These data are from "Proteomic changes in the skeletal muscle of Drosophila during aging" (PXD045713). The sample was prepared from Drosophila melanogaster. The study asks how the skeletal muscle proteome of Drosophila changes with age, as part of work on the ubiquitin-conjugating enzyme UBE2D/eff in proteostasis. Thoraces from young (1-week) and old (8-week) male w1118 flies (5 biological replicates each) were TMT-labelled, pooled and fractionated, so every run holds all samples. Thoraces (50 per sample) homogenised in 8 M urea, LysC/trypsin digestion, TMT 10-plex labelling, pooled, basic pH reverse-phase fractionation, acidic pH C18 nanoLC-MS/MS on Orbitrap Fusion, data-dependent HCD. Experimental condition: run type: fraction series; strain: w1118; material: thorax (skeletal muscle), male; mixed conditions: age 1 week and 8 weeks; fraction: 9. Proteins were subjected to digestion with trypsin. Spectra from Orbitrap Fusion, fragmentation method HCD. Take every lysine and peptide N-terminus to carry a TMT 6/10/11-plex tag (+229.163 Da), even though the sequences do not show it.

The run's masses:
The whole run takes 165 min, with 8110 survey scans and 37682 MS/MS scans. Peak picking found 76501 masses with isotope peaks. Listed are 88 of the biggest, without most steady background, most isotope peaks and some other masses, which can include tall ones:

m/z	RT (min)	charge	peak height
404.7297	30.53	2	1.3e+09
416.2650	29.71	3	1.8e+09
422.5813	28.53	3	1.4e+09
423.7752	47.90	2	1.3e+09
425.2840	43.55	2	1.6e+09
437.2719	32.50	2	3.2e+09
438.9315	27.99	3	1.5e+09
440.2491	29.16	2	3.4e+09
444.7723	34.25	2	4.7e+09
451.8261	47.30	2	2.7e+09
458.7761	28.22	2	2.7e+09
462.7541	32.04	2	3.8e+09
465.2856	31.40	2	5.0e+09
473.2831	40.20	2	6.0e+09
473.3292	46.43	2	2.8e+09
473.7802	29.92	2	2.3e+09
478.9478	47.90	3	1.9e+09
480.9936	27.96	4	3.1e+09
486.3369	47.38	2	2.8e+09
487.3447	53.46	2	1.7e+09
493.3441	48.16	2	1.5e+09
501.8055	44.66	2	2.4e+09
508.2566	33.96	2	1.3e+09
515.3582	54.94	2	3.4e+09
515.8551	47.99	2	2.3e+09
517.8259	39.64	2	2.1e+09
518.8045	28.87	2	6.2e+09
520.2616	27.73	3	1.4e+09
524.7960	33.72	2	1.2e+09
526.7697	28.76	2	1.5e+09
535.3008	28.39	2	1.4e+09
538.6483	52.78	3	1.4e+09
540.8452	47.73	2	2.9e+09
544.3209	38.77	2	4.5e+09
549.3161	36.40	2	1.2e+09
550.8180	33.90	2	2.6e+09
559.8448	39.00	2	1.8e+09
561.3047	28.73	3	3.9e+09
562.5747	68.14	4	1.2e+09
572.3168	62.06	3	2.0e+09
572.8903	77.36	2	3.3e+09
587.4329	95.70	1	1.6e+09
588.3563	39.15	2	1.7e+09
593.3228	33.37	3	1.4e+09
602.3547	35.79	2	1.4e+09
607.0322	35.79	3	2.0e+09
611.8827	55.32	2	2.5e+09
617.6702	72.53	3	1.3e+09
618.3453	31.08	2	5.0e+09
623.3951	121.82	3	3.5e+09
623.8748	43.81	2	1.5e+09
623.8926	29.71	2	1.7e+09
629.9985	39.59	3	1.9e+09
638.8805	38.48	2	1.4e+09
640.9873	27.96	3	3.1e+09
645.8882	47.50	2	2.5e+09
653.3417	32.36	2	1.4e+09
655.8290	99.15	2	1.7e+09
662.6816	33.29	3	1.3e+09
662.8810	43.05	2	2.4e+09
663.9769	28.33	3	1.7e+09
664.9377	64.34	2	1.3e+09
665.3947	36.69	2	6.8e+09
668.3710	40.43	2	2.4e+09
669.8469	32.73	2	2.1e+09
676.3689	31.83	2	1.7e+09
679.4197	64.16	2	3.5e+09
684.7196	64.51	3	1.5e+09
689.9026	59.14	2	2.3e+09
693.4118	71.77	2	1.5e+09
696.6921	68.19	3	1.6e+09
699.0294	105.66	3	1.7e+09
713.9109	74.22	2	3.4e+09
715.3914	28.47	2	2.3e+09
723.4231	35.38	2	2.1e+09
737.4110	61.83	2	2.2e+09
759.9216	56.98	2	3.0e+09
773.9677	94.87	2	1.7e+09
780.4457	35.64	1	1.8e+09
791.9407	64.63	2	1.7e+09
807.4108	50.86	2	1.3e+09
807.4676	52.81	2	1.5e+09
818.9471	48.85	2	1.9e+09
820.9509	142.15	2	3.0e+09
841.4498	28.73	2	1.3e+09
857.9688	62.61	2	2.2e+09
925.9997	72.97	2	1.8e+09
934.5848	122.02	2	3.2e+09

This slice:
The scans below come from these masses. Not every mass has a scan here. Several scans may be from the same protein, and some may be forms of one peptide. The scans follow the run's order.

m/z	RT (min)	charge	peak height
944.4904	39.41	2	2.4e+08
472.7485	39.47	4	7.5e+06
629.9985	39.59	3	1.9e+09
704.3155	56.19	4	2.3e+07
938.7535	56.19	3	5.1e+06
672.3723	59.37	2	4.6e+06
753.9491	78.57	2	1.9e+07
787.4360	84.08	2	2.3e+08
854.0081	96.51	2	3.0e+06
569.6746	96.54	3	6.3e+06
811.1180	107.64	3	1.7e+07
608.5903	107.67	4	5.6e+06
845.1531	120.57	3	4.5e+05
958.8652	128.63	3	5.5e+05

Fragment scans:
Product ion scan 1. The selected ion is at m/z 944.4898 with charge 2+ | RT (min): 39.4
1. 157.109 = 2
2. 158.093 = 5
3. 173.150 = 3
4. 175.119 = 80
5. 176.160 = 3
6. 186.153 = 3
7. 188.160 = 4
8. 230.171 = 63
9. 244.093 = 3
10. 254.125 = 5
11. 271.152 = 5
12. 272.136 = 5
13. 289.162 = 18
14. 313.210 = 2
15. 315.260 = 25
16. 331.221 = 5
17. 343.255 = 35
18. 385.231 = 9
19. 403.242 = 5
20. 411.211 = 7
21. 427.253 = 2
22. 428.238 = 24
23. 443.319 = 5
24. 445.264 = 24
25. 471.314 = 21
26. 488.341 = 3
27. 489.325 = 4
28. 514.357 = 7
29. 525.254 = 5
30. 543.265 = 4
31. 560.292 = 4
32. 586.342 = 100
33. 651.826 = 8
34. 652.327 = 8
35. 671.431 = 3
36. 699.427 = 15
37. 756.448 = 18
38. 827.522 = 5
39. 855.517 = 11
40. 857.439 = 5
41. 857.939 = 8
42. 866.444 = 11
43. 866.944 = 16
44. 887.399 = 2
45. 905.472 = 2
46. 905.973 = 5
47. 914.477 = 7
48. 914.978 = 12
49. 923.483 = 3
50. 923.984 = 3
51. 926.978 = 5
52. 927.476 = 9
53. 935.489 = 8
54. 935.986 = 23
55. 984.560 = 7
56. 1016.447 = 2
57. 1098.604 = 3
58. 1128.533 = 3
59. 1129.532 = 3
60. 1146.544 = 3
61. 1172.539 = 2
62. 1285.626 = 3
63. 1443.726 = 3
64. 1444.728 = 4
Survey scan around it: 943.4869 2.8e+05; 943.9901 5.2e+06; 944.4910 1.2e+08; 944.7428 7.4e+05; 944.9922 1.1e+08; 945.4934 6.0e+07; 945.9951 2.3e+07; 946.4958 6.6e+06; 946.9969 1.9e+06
Peptide call: LQDIGVENTEDNRR
P(correct): 0.99
Source protein: Fructose-bisphosphate aldolase (Ald1, P07764)
Ions assigned:
y1-H2O 157.109
y1-NH3 158.093
y1 175.119
tag ion 230.171
internal QD 244.093
internal NR 271.152
y2-H2O 313.210
a1 315.260
y2 331.221
b1 343.255
y3-H2O 427.253
y3-NH3 428.238
a2 443.319
y3 445.264
b2 471.314
y4-NH3 543.265
y4 560.292
b3 586.342
y11^2 651.826
y11^2 13C 652.327
a4 671.431
b4 699.427
b5 756.448
a6 827.522
b6 855.517
b13^2 857.439
b13^2 13C 857.939
y7-NH3 887.399
p-H2O^2 935.489
p-NH3^2 935.986
b7 984.560
y8-NH3 1016.447
b8 1098.604
y10-NH3 1172.539
y11-NH3 1285.626
b11 1443.726
b11 13C 1444.728

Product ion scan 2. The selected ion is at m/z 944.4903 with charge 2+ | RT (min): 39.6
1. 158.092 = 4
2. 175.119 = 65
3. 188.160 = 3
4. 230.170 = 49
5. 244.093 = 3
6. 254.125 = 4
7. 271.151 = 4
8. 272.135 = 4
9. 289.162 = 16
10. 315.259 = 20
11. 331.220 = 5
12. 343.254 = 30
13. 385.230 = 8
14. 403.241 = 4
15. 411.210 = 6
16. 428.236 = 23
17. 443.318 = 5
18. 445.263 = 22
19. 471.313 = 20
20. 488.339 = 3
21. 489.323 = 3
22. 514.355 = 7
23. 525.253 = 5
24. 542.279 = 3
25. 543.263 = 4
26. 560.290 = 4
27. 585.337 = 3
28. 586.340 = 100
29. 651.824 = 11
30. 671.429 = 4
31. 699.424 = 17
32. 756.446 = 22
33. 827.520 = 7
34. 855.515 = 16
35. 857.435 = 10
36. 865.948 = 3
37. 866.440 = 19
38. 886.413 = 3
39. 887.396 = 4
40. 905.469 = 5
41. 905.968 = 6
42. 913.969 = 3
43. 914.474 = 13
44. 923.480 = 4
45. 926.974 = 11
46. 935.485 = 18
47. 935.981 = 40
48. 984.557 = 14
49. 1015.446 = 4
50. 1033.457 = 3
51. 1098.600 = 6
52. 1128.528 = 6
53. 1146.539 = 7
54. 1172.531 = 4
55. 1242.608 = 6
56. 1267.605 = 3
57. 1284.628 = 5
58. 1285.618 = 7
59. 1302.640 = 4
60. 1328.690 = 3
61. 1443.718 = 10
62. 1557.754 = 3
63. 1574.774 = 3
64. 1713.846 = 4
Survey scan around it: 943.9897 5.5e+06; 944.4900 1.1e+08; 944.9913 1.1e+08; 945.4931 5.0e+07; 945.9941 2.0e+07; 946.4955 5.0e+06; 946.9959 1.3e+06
Same precursor as scan 1 and at about the same time. Shared peaks include scan 1's b8, b11, b13^2, y1, y2, y3, y4 and y11^2.
Peptide call: LQDIGVENTEDNRR
P(correct): 0.99
Source protein: Fructose-bisphosphate aldolase (Ald1, P07764)
Ions assigned:
y1-NH3 158.092
y1 175.119
tag ion 230.170
internal QD 244.093
internal NR 271.151
a1 315.259
y2 331.220
b1 343.254
y3-NH3 428.236
a2 443.318
y3 445.263
b2 471.313
y4-H2O 542.279
y4-NH3 543.263
y4 560.290
b3 586.340
y11^2 651.824
a4 671.429
b4 699.424
b5 756.446
a6 827.520
b6 855.515
b13^2 857.435
y7-H2O 886.413
y7-NH3 887.396
p-H2O^2 935.485
p-NH3^2 935.981
b7 984.557
y8-H2O 1015.446
y8 1033.457
b8 1098.600
y10-NH3 1172.531
y11-H2O 1284.628
y11-NH3 1285.618
y11 1302.640
b10 1328.690
b11 1443.718
b12 1557.754
b13 1713.846

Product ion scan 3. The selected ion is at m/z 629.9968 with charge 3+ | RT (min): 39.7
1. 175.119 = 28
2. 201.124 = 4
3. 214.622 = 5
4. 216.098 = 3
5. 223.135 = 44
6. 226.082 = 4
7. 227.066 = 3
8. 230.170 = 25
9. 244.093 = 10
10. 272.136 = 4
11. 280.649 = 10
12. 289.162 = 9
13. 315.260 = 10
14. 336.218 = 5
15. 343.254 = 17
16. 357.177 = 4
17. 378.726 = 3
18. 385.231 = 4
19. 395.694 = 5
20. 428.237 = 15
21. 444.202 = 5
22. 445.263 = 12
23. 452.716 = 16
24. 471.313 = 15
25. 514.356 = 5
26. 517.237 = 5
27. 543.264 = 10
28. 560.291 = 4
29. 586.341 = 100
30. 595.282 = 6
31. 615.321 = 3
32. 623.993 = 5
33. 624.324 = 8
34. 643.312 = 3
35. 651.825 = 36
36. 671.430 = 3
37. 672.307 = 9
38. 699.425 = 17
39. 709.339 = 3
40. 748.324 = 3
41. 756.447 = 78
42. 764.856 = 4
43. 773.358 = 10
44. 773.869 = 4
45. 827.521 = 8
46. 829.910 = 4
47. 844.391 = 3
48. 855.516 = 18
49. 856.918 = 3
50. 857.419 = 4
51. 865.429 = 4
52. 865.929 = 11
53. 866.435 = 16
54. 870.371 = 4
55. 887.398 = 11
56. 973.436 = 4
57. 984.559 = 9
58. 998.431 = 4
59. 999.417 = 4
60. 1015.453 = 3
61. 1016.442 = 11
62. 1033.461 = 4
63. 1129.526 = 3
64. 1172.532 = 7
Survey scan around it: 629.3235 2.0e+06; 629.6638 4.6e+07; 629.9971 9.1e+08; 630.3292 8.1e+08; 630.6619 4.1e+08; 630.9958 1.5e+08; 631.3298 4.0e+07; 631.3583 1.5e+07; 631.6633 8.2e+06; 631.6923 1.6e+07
Same neutral mass as scan 2, in a different charge state and at about the same time. Recurring here: that scan's b5, b6, b7, y1, y3, y4, y8 and y11^2.
Peptide call: LQDIGVENTEDNRR
P(correct): 0.99
Source protein: Fructose-bisphosphate aldolase (Ald1, P07764)
Ions assigned:
y1 175.119
y3-NH3^2 214.622
internal NT 216.098
y3^2 223.135
tag ion 230.170
internal QD 244.093
y4-NH3^2 272.136
y4^2 280.649
a1 315.260
b1 343.254
internal QDI 357.177
y6^2 395.694
y3-NH3 428.237
y7-NH3^2 444.202
y3 445.263
y7^2 452.716
b2 471.313
y8^2 517.237
y4-NH3 543.264
y4 560.291
b3 586.341
y10^2 595.282
p-H2O^3 623.993
p-NH3^3 624.324
y11-NH3^2 643.312
y11^2 651.825
a4 671.430
y5-NH3 672.307
b4 699.425
y12^2 709.339
b5 756.447
y13-NH3^2 764.856
a6 827.521
b6 855.516
y7-NH3 887.398
b7 984.559
y8-H2O 1015.453
y8-NH3 1016.442
y8 1033.461
y10-NH3 1172.532

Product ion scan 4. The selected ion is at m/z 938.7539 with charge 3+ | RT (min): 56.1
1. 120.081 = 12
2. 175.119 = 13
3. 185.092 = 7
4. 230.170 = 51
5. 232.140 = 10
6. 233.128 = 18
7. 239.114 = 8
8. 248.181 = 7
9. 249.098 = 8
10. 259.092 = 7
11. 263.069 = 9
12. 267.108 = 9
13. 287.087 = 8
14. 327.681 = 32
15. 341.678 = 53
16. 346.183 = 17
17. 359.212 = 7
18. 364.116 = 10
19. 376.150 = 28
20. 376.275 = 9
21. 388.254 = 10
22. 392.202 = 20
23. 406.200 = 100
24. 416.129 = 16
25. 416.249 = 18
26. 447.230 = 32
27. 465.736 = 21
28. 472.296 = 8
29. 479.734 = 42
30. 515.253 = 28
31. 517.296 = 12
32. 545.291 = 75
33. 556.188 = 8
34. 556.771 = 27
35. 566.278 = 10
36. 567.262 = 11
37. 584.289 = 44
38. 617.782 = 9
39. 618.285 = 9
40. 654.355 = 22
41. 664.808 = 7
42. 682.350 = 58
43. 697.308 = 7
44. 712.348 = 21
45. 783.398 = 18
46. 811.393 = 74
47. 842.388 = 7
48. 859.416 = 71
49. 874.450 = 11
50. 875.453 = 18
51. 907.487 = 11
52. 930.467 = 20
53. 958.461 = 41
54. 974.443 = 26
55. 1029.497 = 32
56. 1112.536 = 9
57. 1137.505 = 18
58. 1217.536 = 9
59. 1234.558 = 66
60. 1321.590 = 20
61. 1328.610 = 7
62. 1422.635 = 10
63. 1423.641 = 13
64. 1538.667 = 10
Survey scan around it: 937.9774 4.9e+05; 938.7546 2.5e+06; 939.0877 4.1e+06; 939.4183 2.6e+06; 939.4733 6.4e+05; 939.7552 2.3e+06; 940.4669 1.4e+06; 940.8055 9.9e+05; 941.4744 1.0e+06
Peptide call: WEHEFATM(+15.99)DTSPYDFQHTNGR
P(correct): 0.99
Source protein: Serpin, putative (nec, Q9U5W7)
Ions assigned:
F immonium 120.081
y1 175.119
internal SP 185.092
tag ion 230.170
y2 232.140
internal HT 239.114
internal EH-H2O 249.098
internal M(+15.99)D 263.069
internal EH 267.108
b3^2 341.678
y3 346.183
internal TM(+15.99)D 364.116
internal PYD 376.150
a1 388.254
b4^2 406.200
b1 416.249
y4 447.230
b5^2 479.734
b6^2 515.253
a2 517.296
b2 545.291
b7-H2O^2 556.771
y5-H2O 566.278
y5-NH3 567.262
y5 584.289
y10^2 617.782
y10^2 13C 618.285
a3 654.355
b3 682.350
y6 712.348
a4 783.398
b4 811.393
y7-NH3 842.388
y7 859.416
a5 930.467
b5 958.461
y8 974.443
b6 1029.497
b7-H2O 1112.536
y9 1137.505
y10-NH3 1217.536
y10 1234.558
y11 1321.590
b9-CH4SO 1328.610
y12 1422.635
y12 13C 1423.641

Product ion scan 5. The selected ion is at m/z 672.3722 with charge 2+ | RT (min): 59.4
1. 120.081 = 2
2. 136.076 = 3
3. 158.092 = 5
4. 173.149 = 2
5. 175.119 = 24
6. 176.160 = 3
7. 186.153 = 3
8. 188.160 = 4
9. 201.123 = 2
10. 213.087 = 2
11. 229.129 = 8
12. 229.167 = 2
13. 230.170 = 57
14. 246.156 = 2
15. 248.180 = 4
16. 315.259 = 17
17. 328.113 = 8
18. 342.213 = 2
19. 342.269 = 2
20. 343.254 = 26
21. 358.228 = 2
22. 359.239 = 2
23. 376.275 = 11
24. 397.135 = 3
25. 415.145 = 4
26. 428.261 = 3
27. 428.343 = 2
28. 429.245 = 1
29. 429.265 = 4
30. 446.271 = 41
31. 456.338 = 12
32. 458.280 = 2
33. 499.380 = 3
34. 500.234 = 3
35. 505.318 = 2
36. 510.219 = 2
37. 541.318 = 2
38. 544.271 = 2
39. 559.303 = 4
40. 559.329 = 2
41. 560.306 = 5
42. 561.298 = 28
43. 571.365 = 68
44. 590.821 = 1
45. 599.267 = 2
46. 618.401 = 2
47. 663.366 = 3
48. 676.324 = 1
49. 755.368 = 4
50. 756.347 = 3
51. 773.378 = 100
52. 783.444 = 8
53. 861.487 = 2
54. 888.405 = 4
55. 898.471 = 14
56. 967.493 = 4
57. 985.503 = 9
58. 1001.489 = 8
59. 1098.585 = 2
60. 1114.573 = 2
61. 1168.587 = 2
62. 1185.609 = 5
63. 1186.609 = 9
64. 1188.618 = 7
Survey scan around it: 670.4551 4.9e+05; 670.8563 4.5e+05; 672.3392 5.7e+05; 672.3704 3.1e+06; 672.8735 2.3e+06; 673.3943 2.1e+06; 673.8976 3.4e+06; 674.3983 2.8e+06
Peptide call: IIDPDDSLAR
P(correct): 0.99
Source protein: lysozyme (Dmel\CG14823, Q9VS11)
Ions assigned:
y1-NH3 158.092
y1 175.119
internal SL 201.123
internal DP 213.087
y2-NH3 229.129
tag ion 230.170
y2 246.156
a1 315.259
internal DPD 328.113
y3-NH3 342.213
b1 343.254
y3 359.239
internal PDDS 415.145
y4-H2O 428.261
a2 428.343
y4-NH3 429.245
y4 446.271
b2 456.338
y5-NH3 544.271
y5 561.298
b3 571.365
internal PDDSLA 599.267
p-H2O^2 663.366
y6 676.324
y7-H2O 755.368
y7-NH3 756.347
y7 773.378
b5 783.444
y8 888.405
b6 898.471
b7-H2O 967.493
b7 985.503
y9 1001.489
b8 1098.585

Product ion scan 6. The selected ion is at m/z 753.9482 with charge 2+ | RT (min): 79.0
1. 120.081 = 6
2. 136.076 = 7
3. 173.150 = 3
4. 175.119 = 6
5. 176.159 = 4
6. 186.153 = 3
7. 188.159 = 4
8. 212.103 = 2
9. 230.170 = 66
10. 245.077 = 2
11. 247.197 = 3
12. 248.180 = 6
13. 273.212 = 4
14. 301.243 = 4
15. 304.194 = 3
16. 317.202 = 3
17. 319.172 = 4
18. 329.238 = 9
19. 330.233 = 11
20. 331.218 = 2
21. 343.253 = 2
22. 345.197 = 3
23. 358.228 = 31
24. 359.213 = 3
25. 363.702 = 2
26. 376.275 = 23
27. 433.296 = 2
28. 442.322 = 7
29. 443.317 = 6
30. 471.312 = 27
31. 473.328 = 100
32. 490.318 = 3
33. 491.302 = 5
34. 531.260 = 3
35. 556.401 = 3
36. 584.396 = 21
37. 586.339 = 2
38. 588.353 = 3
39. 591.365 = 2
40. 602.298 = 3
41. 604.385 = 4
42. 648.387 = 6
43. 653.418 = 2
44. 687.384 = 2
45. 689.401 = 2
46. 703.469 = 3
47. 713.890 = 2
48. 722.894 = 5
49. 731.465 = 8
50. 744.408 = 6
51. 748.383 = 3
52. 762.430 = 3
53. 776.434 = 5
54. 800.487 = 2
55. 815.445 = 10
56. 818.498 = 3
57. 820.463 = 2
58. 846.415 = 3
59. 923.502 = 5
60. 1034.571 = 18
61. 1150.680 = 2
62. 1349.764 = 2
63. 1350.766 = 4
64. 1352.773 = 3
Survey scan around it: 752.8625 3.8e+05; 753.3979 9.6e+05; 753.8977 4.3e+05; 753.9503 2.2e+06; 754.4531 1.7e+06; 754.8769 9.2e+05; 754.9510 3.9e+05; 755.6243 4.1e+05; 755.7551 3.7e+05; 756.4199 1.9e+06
Peptide call: QLLFSTDPK
P(correct): 0.99
Source protein: Fructose-bisphosphate aldolase (Ald1, P07764)
Ions assigned:
F immonium 120.081
tag ion 230.170
a1 330.233
b1 358.228
y1 376.275
a2 443.317
b2 471.312
y2 473.328
a3 556.401
b3 584.396
y3 588.353
y4 689.401
a4 703.469
b4 731.465
y5 776.434
b5-H2O 800.487
b5 818.498
y6 923.502
b7 1034.571

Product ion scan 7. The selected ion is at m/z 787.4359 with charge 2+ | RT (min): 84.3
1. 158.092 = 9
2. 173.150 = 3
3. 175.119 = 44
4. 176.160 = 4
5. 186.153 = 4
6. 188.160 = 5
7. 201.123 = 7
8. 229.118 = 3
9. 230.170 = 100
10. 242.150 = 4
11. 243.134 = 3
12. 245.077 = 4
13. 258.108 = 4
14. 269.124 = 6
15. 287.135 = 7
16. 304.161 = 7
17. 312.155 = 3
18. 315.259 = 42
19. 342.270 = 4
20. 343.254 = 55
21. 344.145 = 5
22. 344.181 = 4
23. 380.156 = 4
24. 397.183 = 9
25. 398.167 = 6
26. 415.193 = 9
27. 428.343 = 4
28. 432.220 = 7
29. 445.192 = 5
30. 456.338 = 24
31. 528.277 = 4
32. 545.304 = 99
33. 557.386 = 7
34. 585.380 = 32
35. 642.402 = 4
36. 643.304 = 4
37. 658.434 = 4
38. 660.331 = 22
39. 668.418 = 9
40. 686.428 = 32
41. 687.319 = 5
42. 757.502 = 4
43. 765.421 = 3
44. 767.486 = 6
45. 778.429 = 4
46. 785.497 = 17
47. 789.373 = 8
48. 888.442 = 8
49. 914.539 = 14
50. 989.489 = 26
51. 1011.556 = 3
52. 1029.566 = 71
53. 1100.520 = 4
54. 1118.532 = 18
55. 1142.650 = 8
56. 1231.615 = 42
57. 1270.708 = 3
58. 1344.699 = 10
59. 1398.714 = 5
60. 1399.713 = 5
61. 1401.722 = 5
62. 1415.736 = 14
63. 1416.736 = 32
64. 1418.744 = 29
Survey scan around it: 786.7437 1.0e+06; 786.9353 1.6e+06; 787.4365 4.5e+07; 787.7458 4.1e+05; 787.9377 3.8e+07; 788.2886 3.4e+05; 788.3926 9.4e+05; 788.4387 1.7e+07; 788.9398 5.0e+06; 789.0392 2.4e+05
Peptide call: ILETVEDIQER
P(correct): 0.99
Source protein: Spectrin alpha chain (alpha-Spec, P13395)
Ions assigned:
y1-NH3 158.092
y1 175.119
internal TV 201.123
internal VE 229.118
tag ion 230.170
internal IQ 242.150
internal LE 243.134
internal ED 245.077
internal QE 258.108
y2-NH3 287.135
y2 304.161
a1 315.259
b1 343.254
internal VED 344.145
internal LET 344.181
y3-NH3 415.193
a2 428.343
y3 432.220
internal TVED 445.192
b2 456.338
y4-NH3 528.277
y4 545.304
a3 557.386
b3 585.380
y5-NH3 643.304
a4 658.434
y5 660.331
b4-H2O 668.418
b4 686.428
a5 757.502
b5-H2O 767.486
p-H2O^2 778.429
b5 785.497
y6 789.373
y7 888.442
b6 914.539
y8 989.489
b7-H2O 1011.556
b7 1029.566
y9-H2O 1100.520
y9 1118.532
b8 1142.650
y10 1231.615
b9 1270.708

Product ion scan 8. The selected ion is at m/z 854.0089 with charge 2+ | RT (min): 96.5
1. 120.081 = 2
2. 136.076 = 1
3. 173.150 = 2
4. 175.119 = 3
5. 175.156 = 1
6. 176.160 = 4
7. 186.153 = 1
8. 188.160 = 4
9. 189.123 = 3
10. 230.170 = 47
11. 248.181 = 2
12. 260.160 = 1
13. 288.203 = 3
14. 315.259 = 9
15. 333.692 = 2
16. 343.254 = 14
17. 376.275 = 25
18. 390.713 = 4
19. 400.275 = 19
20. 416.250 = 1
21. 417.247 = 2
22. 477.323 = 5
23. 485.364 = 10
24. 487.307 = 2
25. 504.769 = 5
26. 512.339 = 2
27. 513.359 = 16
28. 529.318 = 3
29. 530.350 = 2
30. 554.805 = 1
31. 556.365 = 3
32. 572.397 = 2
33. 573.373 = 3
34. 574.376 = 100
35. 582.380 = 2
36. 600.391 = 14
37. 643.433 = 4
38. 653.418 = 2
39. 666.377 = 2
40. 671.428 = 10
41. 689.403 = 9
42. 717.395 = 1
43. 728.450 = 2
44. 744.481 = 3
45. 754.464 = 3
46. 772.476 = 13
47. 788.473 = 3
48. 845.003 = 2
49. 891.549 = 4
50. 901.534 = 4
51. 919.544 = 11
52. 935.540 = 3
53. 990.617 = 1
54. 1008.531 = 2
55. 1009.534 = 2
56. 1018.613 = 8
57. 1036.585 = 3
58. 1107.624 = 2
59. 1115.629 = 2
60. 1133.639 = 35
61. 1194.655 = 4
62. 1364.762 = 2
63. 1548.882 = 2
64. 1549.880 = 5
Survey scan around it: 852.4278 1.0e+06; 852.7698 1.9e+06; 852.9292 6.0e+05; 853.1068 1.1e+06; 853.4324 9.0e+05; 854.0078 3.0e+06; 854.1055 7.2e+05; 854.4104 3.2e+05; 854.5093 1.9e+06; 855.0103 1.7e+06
Peptide call: LGISATFVDPTK
P(correct): 0.99
Source protein: cystathionine gamma-lyase (Cth, O97121)
Ions assigned:
F immonium 120.081
tag ion 230.170
a1 315.259
b1 343.254
y1 376.275
b2 400.275
y2 477.323
a3 485.364
b3 513.359
y3-H2O 556.365
a4 572.397
y3 574.376
b4-H2O 582.380
b4 600.391
a5 643.433
b5-H2O 653.418
b5 671.428
y4 689.403
a6 744.481
b6-H2O 754.464
b6 772.476
y5 788.473
p-H2O^2 845.003
a7 891.549
b7-H2O 901.534
b7 919.544
y6 935.540
a8 990.617
b8 1018.613
y7 1036.585
y8 1107.624
b9-H2O 1115.629
b9 1133.639
y9 1194.655
y11 1364.762

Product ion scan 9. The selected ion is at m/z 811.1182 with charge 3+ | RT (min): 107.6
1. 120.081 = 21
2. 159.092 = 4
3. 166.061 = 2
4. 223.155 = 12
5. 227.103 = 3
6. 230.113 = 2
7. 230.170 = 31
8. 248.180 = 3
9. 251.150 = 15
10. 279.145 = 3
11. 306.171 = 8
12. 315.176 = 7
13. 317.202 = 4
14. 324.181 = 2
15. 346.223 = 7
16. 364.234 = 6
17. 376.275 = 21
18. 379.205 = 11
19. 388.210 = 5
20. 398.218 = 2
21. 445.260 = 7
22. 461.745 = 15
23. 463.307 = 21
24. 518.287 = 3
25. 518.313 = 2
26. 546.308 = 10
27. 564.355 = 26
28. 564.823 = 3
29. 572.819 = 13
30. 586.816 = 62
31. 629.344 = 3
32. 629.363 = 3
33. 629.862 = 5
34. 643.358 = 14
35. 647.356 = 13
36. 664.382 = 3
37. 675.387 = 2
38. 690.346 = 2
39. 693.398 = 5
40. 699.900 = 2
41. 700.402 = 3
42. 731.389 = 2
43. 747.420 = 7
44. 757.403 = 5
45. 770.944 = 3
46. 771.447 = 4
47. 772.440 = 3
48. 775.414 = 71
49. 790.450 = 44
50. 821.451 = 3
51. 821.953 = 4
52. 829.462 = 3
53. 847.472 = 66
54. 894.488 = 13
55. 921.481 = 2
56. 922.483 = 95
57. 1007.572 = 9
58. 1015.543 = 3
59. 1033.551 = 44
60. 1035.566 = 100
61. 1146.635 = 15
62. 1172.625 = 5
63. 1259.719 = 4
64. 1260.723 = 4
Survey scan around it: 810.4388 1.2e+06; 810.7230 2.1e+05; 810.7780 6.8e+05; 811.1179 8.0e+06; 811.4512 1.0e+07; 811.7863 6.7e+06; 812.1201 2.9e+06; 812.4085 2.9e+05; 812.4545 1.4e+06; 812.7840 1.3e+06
Peptide call: SQTTQFIHLIWGPETSK
P(correct): 0.99
Source protein: Lysosome-associated membrane glycoprotein 5 (Lamp1, Q8SZP0)
Ions assigned:
F immonium 120.081
W immonium 159.092
y2-H2O^2 223.155
internal PE 227.103
internal QT 230.113
tag ion 230.170
internal IH 251.150
b1 317.202
internal IHL 364.234
y1 376.275
internal FIH 398.218
b2 445.260
y2 463.307
a3 518.313
b3 546.308
y3 564.355
b8^2 586.816
b4-H2O 629.344
b9^2 643.358
b4 647.356
y4-H2O 675.387
y4 693.398
b10^2 699.900
b10^2 13C 700.402
a5 747.420
b5-H2O 757.403
y5-H2O 772.440
b5 775.414
y5 790.450
b12^2 821.451
b12^2 13C 821.953
y6-H2O 829.462
y6 847.472
a6 894.488
b6 922.483
a7 1007.572
y7-H2O 1015.543
y7 1033.551
b7 1035.566
y8 1146.635
b8 1172.625
y9 1259.719
y9 13C 1260.723

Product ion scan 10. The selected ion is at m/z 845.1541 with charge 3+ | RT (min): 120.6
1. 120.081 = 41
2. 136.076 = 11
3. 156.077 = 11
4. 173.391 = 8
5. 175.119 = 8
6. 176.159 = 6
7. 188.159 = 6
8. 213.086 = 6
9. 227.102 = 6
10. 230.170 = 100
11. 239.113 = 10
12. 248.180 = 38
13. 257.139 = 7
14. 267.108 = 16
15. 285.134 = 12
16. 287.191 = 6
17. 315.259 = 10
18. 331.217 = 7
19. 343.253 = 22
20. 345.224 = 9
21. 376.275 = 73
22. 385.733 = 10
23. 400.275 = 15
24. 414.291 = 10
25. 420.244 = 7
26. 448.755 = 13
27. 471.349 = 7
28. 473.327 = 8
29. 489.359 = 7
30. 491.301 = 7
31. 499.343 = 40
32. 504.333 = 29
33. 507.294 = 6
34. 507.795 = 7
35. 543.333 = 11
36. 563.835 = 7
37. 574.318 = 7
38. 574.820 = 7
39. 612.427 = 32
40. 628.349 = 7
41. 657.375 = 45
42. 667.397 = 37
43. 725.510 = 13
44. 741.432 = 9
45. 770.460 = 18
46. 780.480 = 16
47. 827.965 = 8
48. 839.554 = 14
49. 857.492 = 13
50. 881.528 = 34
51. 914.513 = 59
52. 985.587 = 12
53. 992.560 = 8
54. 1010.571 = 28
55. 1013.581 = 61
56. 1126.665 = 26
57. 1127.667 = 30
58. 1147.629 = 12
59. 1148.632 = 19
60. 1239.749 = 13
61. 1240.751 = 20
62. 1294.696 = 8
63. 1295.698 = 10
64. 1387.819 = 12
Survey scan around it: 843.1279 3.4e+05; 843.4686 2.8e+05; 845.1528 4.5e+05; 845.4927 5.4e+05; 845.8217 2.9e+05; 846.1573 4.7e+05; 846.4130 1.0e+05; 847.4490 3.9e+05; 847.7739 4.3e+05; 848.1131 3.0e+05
Peptide call: LAENISGVILFHETLYQK
P(correct): 0.99
Source protein: Fructose-bisphosphate aldolase (Ald1, P07764)
Ions assigned:
F immonium 120.081
Y immonium 136.076
tag ion 230.170
internal HE-CO 239.113
internal FH-CO 257.139
internal HE 267.108
internal FH 285.134
a1 315.259
b1 343.253
y1 376.275
b2 414.291
y2 504.333
b3 543.333
y7^2 574.318
y7^2 13C 574.820
b4 657.375
y3 667.397
b5 770.460
y4 780.480
b6 857.492
y5 881.528
b7 914.513
a8 985.587
y6-H2O 992.560
y6 1010.571
b8 1013.581
b9 1126.665
b9 13C 1127.667
y7 1147.629
b10 1239.749
y8 1294.696
y8 13C 1295.698

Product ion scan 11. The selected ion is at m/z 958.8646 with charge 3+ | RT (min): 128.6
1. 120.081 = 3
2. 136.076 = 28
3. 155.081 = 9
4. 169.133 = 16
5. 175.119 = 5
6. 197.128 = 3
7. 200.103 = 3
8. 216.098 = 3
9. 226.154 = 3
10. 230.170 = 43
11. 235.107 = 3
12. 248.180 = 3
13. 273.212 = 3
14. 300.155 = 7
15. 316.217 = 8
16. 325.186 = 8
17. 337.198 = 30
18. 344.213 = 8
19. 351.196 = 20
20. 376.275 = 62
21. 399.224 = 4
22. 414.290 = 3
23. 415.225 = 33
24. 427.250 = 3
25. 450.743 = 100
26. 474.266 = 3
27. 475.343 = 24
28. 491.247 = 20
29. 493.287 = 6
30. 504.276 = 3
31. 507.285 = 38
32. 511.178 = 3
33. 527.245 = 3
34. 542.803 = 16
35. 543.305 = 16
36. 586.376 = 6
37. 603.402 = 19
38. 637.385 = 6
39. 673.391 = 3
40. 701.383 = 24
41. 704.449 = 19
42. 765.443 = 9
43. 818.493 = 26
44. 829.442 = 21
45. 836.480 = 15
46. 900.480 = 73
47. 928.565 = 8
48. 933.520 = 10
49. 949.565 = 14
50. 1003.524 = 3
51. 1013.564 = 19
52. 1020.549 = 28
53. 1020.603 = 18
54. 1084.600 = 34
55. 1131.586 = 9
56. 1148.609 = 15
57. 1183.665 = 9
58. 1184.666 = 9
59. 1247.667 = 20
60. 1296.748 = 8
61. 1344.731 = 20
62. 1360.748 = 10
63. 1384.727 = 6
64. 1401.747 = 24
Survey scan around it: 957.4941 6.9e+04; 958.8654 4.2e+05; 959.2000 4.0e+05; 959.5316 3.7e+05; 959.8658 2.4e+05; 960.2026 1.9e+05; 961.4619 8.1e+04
Peptide call: NM(+15.99)PIQAIAYLIGPVQSDNTQVK
P(correct): 0.99
Source protein: Extracellular superoxide dismutase [Cu-Zn] (Sod3, Q7JR71)
Ions assigned:
Y immonium 136.076
internal GP 155.081
internal PV-CO 169.133
internal PV 197.128
internal QA 200.103
internal QS 216.098
tag ion 230.170
internal AY 235.107
a1 316.217
internal PVQ 325.186
b1 344.213
y1 376.275
b2-CH4SO 427.250
y2 475.343
b2 491.247
internal PVQSD 527.245
y3-NH3 586.376
y3 603.402
b4-CH4SO 637.385
a4 673.391
b4 701.383
y4 704.449
b5-CH4SO 765.443
y5 818.493
b5 829.442
b6-CH4SO 836.480
b6 900.480
y6 933.520
b7-CH4SO 949.565
y7-NH3 1003.524
b7 1013.564
y7 1020.549
b8-CH4SO 1020.603
b8 1084.600
y8-NH3 1131.586
y8 1148.609
y20-H2O^2 1183.665
b9 1247.667
b10-CH4SO 1296.748
y10 1344.731
b10 1360.748
y11-NH3 1384.727
y11 1401.747

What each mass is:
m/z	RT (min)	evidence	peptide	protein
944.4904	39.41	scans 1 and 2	LQDIGVENTEDNRR	Ald1
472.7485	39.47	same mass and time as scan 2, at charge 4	LQDIGVENTEDNRR	Ald1
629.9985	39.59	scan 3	LQDIGVENTEDNRR	Ald1
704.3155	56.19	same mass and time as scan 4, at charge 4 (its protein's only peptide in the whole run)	WEHEFATM(+15.99)DTSPYDFQHTNGR	nec (rests on one peptide)
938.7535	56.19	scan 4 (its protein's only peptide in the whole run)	WEHEFATM(+15.99)DTSPYDFQHTNGR	nec (rests on one peptide)
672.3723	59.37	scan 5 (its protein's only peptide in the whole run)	IIDPDDSLAR	lysozyme (Q9VS11) (rests on one peptide)
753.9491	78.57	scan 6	QLLFSTDPK	Ald1
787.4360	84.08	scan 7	ILETVEDIQER	alpha-Spec
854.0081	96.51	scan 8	LGISATFVDPTK	Cth
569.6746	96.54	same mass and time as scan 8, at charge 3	LGISATFVDPTK	Cth
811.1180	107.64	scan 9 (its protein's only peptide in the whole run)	SQTTQFIHLIWGPETSK	Lamp1 (rests on one peptide)
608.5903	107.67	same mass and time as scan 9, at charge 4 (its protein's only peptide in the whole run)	SQTTQFIHLIWGPETSK	Lamp1 (rests on one peptide)
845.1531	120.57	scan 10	LAENISGVILFHETLYQK	Ald1
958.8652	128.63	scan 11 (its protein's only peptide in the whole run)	NM(+15.99)PIQAIAYLIGPVQSDNTQVK	Sod3 (rests on one peptide)

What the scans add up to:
- Scans 1, 2, 3, 6 and 10: 3 peptides of Fructose-bisphosphate aldolase (Ald1, P07764). These scans cover residues 44-57 and 61-87 of its 361 residues.